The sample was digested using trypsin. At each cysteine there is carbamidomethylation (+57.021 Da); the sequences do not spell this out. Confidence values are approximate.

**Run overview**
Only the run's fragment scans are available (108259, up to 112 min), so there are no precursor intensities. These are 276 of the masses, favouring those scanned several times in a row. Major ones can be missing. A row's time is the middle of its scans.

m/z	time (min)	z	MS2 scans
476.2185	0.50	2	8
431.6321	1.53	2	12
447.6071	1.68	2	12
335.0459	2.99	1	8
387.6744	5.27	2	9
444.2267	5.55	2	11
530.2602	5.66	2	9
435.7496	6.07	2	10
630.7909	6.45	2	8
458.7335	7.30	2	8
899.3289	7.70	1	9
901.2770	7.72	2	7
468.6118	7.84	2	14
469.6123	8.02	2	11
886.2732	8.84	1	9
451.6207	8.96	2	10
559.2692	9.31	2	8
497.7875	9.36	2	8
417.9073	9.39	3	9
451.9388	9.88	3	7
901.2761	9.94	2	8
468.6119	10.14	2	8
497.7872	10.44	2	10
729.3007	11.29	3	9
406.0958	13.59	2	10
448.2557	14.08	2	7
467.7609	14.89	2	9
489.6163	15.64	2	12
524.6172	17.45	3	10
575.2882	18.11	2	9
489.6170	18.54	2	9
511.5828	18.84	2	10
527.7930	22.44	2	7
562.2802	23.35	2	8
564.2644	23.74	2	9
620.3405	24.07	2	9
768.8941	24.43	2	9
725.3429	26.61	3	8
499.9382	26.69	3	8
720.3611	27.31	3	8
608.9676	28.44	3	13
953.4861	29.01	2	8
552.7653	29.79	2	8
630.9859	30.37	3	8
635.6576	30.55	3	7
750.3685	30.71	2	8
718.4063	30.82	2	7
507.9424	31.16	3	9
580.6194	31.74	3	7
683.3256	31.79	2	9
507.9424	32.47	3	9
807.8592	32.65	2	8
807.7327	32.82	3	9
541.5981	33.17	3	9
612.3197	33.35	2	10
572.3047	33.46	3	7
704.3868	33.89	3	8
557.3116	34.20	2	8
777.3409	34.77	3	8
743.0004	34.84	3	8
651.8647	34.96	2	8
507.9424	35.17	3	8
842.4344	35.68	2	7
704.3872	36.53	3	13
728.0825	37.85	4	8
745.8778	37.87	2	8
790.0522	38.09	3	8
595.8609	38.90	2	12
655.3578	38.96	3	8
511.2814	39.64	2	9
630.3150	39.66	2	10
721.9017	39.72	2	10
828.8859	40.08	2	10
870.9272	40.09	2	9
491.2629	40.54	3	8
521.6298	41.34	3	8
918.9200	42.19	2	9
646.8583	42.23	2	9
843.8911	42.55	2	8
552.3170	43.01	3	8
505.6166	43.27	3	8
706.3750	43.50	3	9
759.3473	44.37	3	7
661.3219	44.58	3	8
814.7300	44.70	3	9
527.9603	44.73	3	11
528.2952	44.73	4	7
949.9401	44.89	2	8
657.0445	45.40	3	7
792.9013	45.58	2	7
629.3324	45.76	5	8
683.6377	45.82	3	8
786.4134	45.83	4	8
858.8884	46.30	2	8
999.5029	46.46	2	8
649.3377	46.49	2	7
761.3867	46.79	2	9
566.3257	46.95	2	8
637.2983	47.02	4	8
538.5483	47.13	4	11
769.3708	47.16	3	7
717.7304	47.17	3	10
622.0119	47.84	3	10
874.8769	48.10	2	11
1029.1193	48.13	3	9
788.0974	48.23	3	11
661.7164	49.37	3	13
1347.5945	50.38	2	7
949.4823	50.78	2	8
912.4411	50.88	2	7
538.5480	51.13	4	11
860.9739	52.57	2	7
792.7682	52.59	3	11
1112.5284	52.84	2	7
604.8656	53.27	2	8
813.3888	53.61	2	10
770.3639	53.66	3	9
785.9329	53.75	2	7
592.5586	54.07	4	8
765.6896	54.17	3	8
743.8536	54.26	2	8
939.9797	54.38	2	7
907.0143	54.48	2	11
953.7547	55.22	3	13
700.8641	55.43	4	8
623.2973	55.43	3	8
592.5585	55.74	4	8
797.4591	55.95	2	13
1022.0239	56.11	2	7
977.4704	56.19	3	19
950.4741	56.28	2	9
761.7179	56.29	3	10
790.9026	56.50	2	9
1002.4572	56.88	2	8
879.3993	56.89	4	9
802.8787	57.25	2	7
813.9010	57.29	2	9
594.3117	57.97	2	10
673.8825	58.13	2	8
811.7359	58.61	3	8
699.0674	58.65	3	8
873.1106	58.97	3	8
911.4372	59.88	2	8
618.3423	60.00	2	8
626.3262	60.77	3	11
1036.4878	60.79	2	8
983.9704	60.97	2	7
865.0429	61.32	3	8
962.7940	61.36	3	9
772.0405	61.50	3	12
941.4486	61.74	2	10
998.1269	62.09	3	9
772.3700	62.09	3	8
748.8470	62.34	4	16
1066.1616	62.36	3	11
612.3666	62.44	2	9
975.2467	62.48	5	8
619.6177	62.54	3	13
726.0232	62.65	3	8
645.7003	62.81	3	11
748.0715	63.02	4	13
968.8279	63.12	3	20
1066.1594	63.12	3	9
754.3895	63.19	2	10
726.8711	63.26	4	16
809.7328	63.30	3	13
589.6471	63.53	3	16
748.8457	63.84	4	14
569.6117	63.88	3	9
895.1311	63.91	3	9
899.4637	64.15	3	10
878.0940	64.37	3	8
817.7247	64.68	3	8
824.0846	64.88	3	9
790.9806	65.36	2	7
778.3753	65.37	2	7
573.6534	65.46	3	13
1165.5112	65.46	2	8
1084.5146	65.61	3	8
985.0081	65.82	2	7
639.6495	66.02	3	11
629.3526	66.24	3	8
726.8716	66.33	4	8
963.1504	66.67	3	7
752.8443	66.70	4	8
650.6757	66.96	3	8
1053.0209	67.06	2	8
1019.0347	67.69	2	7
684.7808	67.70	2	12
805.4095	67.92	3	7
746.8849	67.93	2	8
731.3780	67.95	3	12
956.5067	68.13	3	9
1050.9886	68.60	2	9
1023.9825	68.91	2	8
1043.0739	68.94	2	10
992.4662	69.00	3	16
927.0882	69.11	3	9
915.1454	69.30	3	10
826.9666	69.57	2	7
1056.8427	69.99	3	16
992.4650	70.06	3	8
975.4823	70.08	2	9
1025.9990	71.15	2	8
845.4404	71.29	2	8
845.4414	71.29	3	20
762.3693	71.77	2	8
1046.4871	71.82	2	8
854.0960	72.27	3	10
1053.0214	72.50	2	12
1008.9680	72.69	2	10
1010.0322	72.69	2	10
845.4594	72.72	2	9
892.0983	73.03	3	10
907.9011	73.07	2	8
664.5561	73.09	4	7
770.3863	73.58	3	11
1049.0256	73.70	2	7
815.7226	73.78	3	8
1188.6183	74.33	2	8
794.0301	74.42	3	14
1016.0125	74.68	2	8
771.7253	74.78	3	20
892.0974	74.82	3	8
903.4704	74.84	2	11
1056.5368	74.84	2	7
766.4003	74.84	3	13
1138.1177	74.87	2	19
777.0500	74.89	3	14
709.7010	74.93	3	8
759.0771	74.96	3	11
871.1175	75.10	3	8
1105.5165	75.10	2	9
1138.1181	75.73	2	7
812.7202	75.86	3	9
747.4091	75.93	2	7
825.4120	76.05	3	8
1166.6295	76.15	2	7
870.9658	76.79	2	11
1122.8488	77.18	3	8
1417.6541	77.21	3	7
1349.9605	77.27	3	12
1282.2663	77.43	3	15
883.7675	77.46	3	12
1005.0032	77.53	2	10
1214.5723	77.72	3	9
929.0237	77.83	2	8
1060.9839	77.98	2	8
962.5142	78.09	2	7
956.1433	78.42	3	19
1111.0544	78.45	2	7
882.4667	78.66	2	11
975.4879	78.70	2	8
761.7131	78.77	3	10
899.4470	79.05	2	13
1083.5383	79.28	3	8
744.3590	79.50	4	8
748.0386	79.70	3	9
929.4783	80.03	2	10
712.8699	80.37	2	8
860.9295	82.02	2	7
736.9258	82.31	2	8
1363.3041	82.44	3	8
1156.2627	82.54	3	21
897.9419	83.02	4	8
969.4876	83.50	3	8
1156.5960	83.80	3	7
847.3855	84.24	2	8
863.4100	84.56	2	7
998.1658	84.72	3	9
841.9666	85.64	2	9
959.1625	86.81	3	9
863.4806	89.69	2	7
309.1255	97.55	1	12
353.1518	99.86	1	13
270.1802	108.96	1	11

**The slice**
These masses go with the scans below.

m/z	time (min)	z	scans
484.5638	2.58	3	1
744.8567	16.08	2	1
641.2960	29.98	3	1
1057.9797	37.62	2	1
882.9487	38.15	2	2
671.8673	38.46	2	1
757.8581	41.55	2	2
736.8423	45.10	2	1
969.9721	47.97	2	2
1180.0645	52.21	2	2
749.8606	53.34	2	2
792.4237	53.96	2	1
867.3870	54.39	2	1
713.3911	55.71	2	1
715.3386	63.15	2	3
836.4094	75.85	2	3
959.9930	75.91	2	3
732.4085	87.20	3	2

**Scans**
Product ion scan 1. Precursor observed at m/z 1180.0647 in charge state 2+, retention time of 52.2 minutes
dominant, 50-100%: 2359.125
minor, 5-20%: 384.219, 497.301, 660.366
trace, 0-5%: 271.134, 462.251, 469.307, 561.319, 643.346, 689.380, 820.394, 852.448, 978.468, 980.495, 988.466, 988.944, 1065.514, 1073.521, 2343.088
Top hit: NVGLLYCSAEANSQYQVDTVK (favoured) / NVGLIYCSAEANSQYQVDTVK (outside chance)
Peak assignments for the leading candidate:
462.251 y4
561.319 y5
689.380 y6
852.448 y7
980.495 y8
988.466 y17²⁺
1073.521 y19²⁺
271.134 b3
384.219 b4
497.301 b5
660.366 b6
820.394 b7
978.468 b9
643.346 b6-NH3
469.307 a5

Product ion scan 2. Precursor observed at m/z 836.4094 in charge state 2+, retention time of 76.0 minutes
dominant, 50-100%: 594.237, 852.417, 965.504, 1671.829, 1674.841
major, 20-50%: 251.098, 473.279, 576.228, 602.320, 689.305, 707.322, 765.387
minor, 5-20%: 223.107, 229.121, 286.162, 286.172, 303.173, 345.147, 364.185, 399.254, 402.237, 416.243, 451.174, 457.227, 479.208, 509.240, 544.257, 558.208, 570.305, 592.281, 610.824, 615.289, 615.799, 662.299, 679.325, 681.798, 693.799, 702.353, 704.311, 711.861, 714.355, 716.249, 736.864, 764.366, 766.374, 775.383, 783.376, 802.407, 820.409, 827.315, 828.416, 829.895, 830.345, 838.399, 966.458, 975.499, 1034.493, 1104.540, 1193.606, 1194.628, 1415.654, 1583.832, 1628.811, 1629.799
Top hit: SYLDDILSYEAVGAR (secure)
Peak assignments:
303.173 y3
402.237 y4
473.279 y5
602.320 y6
765.387 y7
852.417 y8
965.504 y9
1193.606 y11
251.098 b2
364.185 b3
479.208 b4
594.237 b5
707.322 b6
820.409 b7
702.353 y13-H2O²⁺
576.228 b5-H2O
689.305 b6-H2O
802.407 b7-H2O
223.107 a2
679.325 a6
457.227 internal LDDI

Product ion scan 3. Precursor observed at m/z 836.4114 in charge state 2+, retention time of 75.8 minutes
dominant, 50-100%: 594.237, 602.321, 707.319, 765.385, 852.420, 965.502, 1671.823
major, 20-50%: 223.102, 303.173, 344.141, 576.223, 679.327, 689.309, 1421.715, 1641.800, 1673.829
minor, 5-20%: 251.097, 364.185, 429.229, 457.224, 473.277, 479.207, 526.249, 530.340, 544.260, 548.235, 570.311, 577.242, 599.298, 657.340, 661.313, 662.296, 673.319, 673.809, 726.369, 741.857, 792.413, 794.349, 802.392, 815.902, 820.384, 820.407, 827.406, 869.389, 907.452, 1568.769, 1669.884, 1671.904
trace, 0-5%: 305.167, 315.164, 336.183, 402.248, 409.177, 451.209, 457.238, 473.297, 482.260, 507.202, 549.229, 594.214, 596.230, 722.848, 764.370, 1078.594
The same precursor as scan 2 and at about the same time. Recurring here: scan 2's b7, y3, y4, y5, y6, y7, y8 and y9.
Top hit: SYLDDILSYEAVGAR (secure)
Peak assignments:
303.173 y3
402.248 y4
473.277 y5
602.321 y6
765.385 y7
852.420 y8
965.502 y9
1078.594 y10
1421.715 y13
364.185 b3
479.207 b4
594.237 b5
707.319 b6
820.407 b7
907.452 b8
576.223 b5-H2O
689.309 b6-H2O
802.392 b7-H2O
679.327 a6
792.413 a7
827.406 prec-H2O²⁺
1671.823 prec
344.141 internal LDD
429.229 internal DILS
457.224 internal LDDI
507.202 internal YLDD

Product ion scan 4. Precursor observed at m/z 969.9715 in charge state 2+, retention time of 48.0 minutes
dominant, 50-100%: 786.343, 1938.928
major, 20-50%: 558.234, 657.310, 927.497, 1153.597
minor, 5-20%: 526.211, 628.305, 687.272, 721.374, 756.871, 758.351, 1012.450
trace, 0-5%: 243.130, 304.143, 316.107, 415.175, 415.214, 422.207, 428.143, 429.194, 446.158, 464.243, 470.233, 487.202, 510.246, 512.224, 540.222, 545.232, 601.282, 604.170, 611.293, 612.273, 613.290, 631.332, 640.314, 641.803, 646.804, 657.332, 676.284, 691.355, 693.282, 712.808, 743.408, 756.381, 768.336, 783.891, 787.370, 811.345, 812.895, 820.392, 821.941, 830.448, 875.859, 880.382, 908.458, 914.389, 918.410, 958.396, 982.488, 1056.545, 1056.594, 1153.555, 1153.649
Top hit: ADIEEVEPEPSLGNGGLGR (secure)
Peak assignments:
743.408 y8
830.448 y9
927.497 y10
1056.545 y11
1153.597 y12
691.355 y14²⁺
820.392 y16²⁺
429.194 b4
558.234 b5
657.310 b6
786.343 b7
1012.450 b9
540.222 b5-H2O
768.336 b7-H2O
758.351 a7
1938.928 prec
487.202 internal DIEE

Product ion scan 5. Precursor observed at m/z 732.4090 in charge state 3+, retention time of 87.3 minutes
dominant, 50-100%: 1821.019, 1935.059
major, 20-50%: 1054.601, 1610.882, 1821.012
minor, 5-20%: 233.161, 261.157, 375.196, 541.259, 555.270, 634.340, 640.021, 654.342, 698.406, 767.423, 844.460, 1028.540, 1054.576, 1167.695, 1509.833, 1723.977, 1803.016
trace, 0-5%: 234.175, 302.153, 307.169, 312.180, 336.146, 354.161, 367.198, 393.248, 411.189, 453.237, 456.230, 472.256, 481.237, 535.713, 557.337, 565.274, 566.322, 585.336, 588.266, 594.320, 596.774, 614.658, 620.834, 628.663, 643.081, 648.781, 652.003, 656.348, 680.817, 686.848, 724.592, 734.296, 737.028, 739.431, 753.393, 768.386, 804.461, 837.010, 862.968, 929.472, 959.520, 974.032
Top hit: FLNPITDGAVLPILHLNGYK (secure)
Peak assignments:
367.198 y3
481.237 y4
594.320 y5
844.460 y7
1054.601 y9
1167.695 y10
1509.833 y14
1610.882 y15
1723.977 y16
1821.019 y17
1935.059 y18
261.157 b2
375.196 b3
472.256 b4
585.336 b5
929.472 b9
1028.540 b10
1803.016 y17-H2O
959.520 y18-NH3²⁺
233.161 a2
555.270 internal PITDGA

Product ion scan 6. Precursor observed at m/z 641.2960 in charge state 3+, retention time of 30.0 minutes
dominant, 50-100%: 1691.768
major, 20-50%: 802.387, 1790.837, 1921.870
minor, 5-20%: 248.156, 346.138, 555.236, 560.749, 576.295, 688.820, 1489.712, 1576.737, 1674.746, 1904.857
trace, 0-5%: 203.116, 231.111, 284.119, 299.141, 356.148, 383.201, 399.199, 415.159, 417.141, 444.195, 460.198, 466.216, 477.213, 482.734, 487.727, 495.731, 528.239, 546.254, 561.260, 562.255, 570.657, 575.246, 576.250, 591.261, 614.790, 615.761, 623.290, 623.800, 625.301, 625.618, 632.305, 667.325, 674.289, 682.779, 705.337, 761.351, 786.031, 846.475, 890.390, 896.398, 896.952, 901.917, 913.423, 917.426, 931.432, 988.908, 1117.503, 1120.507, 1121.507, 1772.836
Top hit: MVDSIMKGEEPEVNDTK (secure)
Peak assignments:
248.156 y2
576.295 y5
705.337 y6
802.387 y7
931.432 y8
466.216 y8²⁺
1117.503 y10
623.290 y11²⁺
688.820 y12²⁺
1489.712 y13
1576.737 y14
1691.768 y15
1790.837 y16
231.111 b2
346.138 b3
546.254 b5
1120.507 b10
560.749 b10²⁺
1674.746 b15
460.198 y4-NH3
913.423 y8-H2O
614.790 y11-NH3²⁺
1772.836 y16-H2O
415.159 b4-H2O
528.239 b5-H2O
487.727 b9-NH3²⁺
1921.870 prec
555.236 internal PEVND
1121.507 b10 13C

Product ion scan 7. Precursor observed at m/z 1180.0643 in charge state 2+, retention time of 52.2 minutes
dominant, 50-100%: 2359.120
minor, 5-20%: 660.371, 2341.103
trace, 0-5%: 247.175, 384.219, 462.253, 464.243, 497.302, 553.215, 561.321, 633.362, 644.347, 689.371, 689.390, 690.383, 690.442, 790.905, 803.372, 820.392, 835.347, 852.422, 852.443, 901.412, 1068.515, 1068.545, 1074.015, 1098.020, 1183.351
Top hit: NVGLLYCSAEANSQYQVDTVK (favoured) / NVGLIYCSAEANSQYQVDTVK (outside chance)
Peak assignments for the leading candidate:
462.253 y4
561.321 y5
689.390 y6
852.443 y7
384.219 b4
497.302 b5
660.371 b6
820.392 b7
803.372 b7-NH3
2359.120 prec

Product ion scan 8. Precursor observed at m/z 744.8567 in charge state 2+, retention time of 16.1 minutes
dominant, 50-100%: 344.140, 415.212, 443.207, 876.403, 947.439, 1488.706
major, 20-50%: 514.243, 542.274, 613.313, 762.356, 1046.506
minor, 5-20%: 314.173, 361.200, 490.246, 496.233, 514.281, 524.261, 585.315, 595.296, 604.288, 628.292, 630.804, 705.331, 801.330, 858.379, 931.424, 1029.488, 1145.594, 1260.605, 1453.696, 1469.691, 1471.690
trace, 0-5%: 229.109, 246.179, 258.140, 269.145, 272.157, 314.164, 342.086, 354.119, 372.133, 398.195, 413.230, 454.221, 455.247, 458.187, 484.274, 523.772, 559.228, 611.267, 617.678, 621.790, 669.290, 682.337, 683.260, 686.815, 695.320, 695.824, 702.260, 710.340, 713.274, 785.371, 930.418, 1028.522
Top hit: VEDVVANGTNEDVK (secure)
Peak assignments:
246.179 y2
361.200 y3
490.246 y4
604.288 y5
705.331 y6
762.356 y7
876.403 y8
947.439 y9
1046.506 y10
1145.594 y11
1260.605 y12
630.804 y12²⁺
695.320 y13²⁺
344.140 b3
443.207 b4
542.274 b5
613.313 b6
858.379 y8-H2O
930.418 y9-NH3
1029.488 y10-NH3
621.790 y12-H2O²⁺
686.815 y13-NH3²⁺
524.261 b5-H2O
595.296 b6-H2O
710.340 b7-NH3
415.212 a4
514.281 a5
585.315 a6
1488.706 prec
458.187 internal NEDV
695.824 y13²⁺ 13C

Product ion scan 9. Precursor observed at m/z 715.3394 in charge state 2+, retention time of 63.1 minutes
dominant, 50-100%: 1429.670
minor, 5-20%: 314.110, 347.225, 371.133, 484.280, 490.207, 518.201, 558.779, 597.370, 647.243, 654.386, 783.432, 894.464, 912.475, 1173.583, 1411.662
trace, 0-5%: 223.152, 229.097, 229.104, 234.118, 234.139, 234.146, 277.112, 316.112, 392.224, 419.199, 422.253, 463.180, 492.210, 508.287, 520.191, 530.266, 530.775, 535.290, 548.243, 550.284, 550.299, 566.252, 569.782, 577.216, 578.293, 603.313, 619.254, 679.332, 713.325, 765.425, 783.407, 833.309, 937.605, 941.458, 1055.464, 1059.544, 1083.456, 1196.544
Top hit: unknown

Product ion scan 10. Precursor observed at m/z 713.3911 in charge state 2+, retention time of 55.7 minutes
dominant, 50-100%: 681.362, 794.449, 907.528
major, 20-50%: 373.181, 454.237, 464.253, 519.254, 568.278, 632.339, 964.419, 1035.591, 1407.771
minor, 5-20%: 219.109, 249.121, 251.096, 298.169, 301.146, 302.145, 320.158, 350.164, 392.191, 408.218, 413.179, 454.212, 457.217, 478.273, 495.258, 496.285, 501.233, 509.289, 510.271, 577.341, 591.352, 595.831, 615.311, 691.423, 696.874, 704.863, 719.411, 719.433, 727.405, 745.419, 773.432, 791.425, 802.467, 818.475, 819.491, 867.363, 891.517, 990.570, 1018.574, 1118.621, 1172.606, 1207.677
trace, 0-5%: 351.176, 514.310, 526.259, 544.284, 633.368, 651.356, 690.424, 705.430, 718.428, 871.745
Top hit: AFTAQIIINHVQA (secure)
Peak assignments:
454.237 y4
568.278 y5
681.362 y6
794.449 y7
907.528 y8
1035.591 y9
1207.677 y11
219.109 b2
320.158 b3
519.254 b5
632.339 b6
745.419 b7
1018.574 y9-NH3
302.145 b3-H2O
373.181 b4-H2O
501.233 b5-H2O
615.311 b6-NH3
727.405 b7-H2O
595.831 b11-H2O²⁺
249.121 internal FT
301.146 internal TAQ
351.176 internal NHV
478.273 internal IINH

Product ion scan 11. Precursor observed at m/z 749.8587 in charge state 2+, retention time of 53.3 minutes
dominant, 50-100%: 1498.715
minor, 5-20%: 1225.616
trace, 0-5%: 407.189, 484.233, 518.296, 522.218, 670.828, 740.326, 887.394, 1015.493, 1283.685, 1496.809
Top hit: TGDPIKFAFDMEK (secure)
Peak assignments:
407.189 y3
522.218 y4
740.326 y6
887.394 y7
1015.493 y8
1225.616 y10
670.828 y11²⁺
484.233 b5
1498.715 prec

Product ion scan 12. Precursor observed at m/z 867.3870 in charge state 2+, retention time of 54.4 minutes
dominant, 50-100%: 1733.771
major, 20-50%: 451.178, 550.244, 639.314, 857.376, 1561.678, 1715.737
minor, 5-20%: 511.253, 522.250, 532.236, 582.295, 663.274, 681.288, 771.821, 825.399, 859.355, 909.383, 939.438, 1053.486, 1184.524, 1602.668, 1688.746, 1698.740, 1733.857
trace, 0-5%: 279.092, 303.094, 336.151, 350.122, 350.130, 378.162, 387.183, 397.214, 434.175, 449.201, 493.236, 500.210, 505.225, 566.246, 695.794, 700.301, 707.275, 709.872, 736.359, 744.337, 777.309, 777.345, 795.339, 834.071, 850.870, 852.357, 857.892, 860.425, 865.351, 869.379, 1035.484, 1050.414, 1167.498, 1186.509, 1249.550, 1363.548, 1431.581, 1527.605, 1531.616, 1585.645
Top hit: TAYDVMNNWGANHGAI (secure)
Peak assignments:
397.214 y4
511.253 y5
582.295 y6
639.314 y7
825.399 y8
939.438 y9
1053.486 y10
1184.524 y11
1561.678 y14
336.151 b3
451.178 b4
550.244 b5
681.288 b6
795.339 b7
909.383 b8
1531.616 b14
1602.668 b15
1167.498 y11-NH3
532.236 b5-H2O
663.274 b6-H2O
777.309 b7-H2O
1585.645 b15-NH3
522.250 a5
1733.771 prec
350.130 internal AYD
378.162 internal YDV
449.201 internal AYDV

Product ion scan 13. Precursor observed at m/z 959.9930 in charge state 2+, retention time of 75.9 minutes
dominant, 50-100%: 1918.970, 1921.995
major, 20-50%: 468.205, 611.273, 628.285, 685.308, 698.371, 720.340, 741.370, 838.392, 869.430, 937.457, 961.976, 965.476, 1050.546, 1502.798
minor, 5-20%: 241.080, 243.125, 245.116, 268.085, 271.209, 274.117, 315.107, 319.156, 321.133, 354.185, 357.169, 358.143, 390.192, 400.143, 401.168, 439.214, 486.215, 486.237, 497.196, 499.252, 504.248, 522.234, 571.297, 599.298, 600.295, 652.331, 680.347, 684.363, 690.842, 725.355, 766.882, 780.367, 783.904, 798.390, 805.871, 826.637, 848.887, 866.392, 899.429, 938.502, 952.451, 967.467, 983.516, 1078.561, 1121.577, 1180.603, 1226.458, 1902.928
Top hit: NLEEQALALVGQDVYEK (probable)
Peak assignments:
439.214 y3
838.392 y7
937.457 y8
1050.546 y9
1121.577 y10
357.169 b3
486.215 b4
685.308 b6
798.390 b7
869.430 b8
468.205 b4-H2O
965.476 b9-NH3
1918.970 prec

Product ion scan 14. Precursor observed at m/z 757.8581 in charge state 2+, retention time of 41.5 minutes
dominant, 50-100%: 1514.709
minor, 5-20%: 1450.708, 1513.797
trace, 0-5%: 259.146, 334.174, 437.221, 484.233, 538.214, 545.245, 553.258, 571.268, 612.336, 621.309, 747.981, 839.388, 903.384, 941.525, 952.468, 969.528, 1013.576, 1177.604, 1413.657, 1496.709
Relative to scan 11, this peptide measures about 16.00 Da heavier. The peaks in common include scan 11's b5. Moved by the same mass: that scan's y4 to 538.214, y7 to 903.384.
Top hit: TGDPIKFAFDM[Oxidation]EK (probable)
Peak assignments:
538.214 y4
903.384 y7
621.309 y10²⁺
1413.657 y12
484.233 b5
612.336 b6
839.388 y7-CH4SO
1514.709 prec

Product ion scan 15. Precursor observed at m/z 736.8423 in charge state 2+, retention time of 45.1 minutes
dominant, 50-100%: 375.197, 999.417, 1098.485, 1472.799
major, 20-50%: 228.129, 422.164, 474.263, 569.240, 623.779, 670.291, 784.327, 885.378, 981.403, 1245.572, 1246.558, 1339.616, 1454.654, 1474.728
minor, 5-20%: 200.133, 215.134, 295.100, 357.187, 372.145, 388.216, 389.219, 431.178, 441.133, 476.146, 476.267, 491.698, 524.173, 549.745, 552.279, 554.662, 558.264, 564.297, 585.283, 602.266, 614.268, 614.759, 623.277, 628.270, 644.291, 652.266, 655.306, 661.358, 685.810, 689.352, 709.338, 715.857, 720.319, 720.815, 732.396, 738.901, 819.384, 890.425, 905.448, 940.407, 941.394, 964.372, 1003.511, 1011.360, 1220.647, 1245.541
Top hit: NLFVNTNTFDCK (secure)
Peak assignments:
422.164 y3
569.240 y4
670.291 y5
784.327 y6
885.378 y7
999.417 y8
1098.485 y9
549.745 y9²⁺
1245.572 y10
623.277 y10²⁺
375.197 b3
474.263 b4
689.352 b6
652.266 y5-H2O
981.403 y8-H2O
491.698 y8-NH3²⁺
614.268 y10-H2O²⁺
614.759 y10-NH3²⁺
357.187 b3-H2O

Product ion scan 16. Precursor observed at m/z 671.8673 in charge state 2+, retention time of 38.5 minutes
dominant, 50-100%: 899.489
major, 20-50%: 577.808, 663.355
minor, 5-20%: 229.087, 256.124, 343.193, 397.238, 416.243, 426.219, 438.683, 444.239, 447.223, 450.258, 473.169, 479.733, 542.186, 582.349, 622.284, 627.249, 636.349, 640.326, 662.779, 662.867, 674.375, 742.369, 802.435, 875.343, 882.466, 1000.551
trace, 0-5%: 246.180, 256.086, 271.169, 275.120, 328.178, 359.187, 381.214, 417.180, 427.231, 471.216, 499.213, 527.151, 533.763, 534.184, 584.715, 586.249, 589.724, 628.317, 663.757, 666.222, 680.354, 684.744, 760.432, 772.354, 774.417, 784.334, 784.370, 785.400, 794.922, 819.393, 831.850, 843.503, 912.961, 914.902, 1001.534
Top hit: GITATPQGTDLLR (probable)
Peak assignments:
674.375 y6
802.435 y7
899.489 y8
450.258 y8²⁺
1000.551 y9
343.193 b4
444.239 b5
271.169 y2-NH3
785.400 y7-NH3
882.466 y8-NH3
577.808 y11-H2O²⁺
662.867 prec-H2O²⁺
663.355 prec-NH3²⁺
499.213 internal PQGTD

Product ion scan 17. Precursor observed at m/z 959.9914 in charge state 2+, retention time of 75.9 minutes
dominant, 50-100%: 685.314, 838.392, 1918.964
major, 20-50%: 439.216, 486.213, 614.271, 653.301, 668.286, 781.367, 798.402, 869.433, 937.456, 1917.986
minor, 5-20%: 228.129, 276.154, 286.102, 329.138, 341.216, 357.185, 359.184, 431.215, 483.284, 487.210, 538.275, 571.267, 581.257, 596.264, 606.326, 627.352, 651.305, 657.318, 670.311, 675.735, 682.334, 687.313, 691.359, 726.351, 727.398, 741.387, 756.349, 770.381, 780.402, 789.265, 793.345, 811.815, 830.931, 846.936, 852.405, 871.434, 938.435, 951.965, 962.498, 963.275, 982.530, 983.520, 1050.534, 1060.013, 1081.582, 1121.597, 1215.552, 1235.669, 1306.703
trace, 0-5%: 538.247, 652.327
The same precursor as scan 13 and at about the same time. Recurring here: that scan's b6, b7, b8, y3, y7, y8, y9 and y10.
Top hit: NLEEQALALVGQDVYEK (secure)
Peak assignments:
276.154 y2
439.216 y3
538.275 y4
653.301 y5
781.367 y6
838.392 y7
937.456 y8
1050.534 y9
1121.597 y10
228.129 b2
486.213 b4
614.271 b5
685.314 b6
798.402 b7
869.433 b8
982.530 b9
1081.582 b10
596.264 b5-H2O
668.286 b6-NH3
780.402 b7-H2O
852.405 b8-NH3
657.318 a6
1918.964 prec
341.216 internal ALVG

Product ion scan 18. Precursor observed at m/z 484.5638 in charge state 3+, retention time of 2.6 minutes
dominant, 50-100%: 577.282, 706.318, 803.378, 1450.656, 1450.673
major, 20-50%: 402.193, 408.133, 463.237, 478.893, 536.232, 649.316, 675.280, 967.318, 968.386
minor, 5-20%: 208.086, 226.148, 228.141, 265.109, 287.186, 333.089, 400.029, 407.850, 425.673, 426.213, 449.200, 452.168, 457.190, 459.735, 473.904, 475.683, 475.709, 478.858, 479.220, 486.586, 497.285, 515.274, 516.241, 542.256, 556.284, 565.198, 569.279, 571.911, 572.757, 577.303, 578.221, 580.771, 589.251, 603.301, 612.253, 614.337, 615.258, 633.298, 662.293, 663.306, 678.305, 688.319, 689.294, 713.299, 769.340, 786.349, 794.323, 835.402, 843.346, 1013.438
Top hit: KYEDLPENCRK (secure)
Peak assignments:
463.237 y3
577.282 y4
706.318 y5
803.378 y6
402.193 y6²⁺
516.241 y8²⁺
580.771 y9²⁺
662.293 y10²⁺
536.232 b4
649.316 b5
688.319 y5-H2O
689.294 y5-NH3
786.349 y6-NH3
478.893 prec-NH3³⁺

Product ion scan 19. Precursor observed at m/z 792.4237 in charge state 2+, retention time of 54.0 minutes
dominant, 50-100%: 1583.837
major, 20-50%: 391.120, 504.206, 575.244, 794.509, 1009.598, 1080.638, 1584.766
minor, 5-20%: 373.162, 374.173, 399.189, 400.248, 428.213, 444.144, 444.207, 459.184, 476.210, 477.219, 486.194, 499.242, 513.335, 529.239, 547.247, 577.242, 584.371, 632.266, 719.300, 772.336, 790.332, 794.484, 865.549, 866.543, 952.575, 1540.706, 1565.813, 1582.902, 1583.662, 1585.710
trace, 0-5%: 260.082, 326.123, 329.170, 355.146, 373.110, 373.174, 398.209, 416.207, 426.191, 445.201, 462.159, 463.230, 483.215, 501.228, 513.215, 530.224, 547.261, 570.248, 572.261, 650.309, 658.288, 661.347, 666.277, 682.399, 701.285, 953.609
Top hit: MSGDLAGSAPIAIVGPK (uncertain) / MSGDIAGSAPIAIVGPK (uncertain)
Peak assignments for the leading candidate:
400.248 y4
513.335 y5
584.371 y6
794.509 y8
865.549 y9
952.575 y10
1009.598 y11
1080.638 y12
391.120 b4
504.206 b5
575.244 b6
632.266 b7
719.300 b8
790.332 b9
373.110 b4-H2O
486.194 b5-H2O
701.285 b8-H2O
476.210 a5
547.247 a6
1583.837 prec

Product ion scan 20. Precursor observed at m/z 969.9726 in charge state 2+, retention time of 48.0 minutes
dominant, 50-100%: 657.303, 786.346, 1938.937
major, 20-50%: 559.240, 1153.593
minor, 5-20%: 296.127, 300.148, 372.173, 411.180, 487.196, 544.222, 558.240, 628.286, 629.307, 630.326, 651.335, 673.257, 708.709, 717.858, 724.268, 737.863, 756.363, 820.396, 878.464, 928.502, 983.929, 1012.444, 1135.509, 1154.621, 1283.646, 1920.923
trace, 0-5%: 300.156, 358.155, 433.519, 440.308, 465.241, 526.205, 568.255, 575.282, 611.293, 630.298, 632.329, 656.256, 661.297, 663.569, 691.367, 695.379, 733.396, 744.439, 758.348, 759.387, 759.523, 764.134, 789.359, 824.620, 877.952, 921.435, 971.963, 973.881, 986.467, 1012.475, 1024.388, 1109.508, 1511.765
Top hit: ADIEEVEPEPSLGNGGLGR (uncertain)
Peak assignments:
630.326 y7
1153.593 y12
691.367 y14²⁺
820.396 y16²⁺
300.156 b3
558.240 b5
657.303 b6
786.346 b7
1012.444 b9
1109.508 b10
411.180 b4-H2O
1938.937 prec
372.173 internal IEE

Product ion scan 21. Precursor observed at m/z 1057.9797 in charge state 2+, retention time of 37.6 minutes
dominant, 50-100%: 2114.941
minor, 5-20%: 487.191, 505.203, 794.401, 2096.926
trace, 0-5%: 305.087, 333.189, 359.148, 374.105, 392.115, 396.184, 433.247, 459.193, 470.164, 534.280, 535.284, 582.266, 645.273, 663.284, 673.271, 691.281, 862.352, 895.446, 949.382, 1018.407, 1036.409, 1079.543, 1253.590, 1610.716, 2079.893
Top hit: GCSSIWGNSSPSTPYTTNAK (probable)
Peak assignments:
433.247 y4
534.280 y5
794.401 y7
895.446 y8
1079.543 y10
1253.590 y12
1610.716 y15
305.087 b3
392.115 b4
505.203 b5
691.281 b6
862.352 b8
949.382 b9
1036.409 b10
374.105 b4-H2O
487.191 b5-H2O
673.271 b6-H2O
1018.407 b10-H2O
663.284 a6
2114.941 prec

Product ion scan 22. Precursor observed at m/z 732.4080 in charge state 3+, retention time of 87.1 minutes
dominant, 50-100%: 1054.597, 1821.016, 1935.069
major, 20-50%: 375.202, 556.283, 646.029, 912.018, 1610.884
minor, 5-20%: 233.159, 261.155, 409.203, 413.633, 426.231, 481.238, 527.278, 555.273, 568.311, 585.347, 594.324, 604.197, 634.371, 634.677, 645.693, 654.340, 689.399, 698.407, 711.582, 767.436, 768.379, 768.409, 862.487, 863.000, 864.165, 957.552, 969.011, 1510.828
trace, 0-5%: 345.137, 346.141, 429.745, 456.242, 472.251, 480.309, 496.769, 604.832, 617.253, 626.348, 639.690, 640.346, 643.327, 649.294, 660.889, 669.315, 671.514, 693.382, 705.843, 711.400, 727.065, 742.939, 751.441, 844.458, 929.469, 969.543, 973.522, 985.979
Same precursor as scan 5 and at about the same time. Shared peaks include that scan's b9, y4, y5, y7, y9, y15, y17 and y18.
Top hit: FLNPITDGAVLPILHLNGYK (secure)
Peak assignments:
481.238 y4
594.324 y5
844.458 y7
957.552 y8
1054.597 y9
1610.884 y15
862.487 y16²⁺
1821.016 y17
1935.069 y18
645.693 y18³⁺
261.155 b2
375.202 b3
472.251 b4
585.347 b5
929.469 b9
660.889 y12-NH3²⁺
689.399 y13-NH3²⁺
568.311 b5-NH3
345.137 internal TDGA
426.231 internal NPIT
555.273 internal PITDGA

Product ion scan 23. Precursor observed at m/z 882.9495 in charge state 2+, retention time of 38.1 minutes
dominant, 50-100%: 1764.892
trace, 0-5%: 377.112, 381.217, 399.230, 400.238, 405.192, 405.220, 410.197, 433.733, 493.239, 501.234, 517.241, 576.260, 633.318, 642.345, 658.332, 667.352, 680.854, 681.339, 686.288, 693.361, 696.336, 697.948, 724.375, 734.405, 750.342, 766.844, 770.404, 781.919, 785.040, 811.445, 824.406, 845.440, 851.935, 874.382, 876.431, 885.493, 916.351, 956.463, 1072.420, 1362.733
Top hit: unknown

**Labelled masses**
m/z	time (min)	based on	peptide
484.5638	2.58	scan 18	KYEDLPENCRK
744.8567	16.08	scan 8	VEDVVANGTNEDVK
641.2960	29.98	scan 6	MVDSIMKGEEPEVNDTK
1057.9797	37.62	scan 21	GCSSIWGNSSPSTPYTTNAK
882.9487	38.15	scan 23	unlabelled
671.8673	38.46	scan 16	GITATPQGTDLLR
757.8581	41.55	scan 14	TGDPIKFAFDM[Oxidation]EK
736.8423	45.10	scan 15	NLFVNTNTFDCK
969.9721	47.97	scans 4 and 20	ADIEEVEPEPSLGNGGLGR
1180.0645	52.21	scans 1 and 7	NVGLLYCSAEANSQYQVDTVK (I or L uncertain)
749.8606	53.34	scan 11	TGDPIKFAFDMEK
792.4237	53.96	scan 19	MSGDLAGSAPIAIVGPK (I or L uncertain)
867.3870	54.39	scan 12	TAYDVMNNWGANHGAI
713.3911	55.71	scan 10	AFTAQIIINHVQA
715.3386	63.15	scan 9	unlabelled
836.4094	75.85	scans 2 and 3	SYLDDILSYEAVGAR
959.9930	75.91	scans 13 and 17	NLEEQALALVGQDVYEK
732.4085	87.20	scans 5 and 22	FLNPITDGAVLPILHLNGYK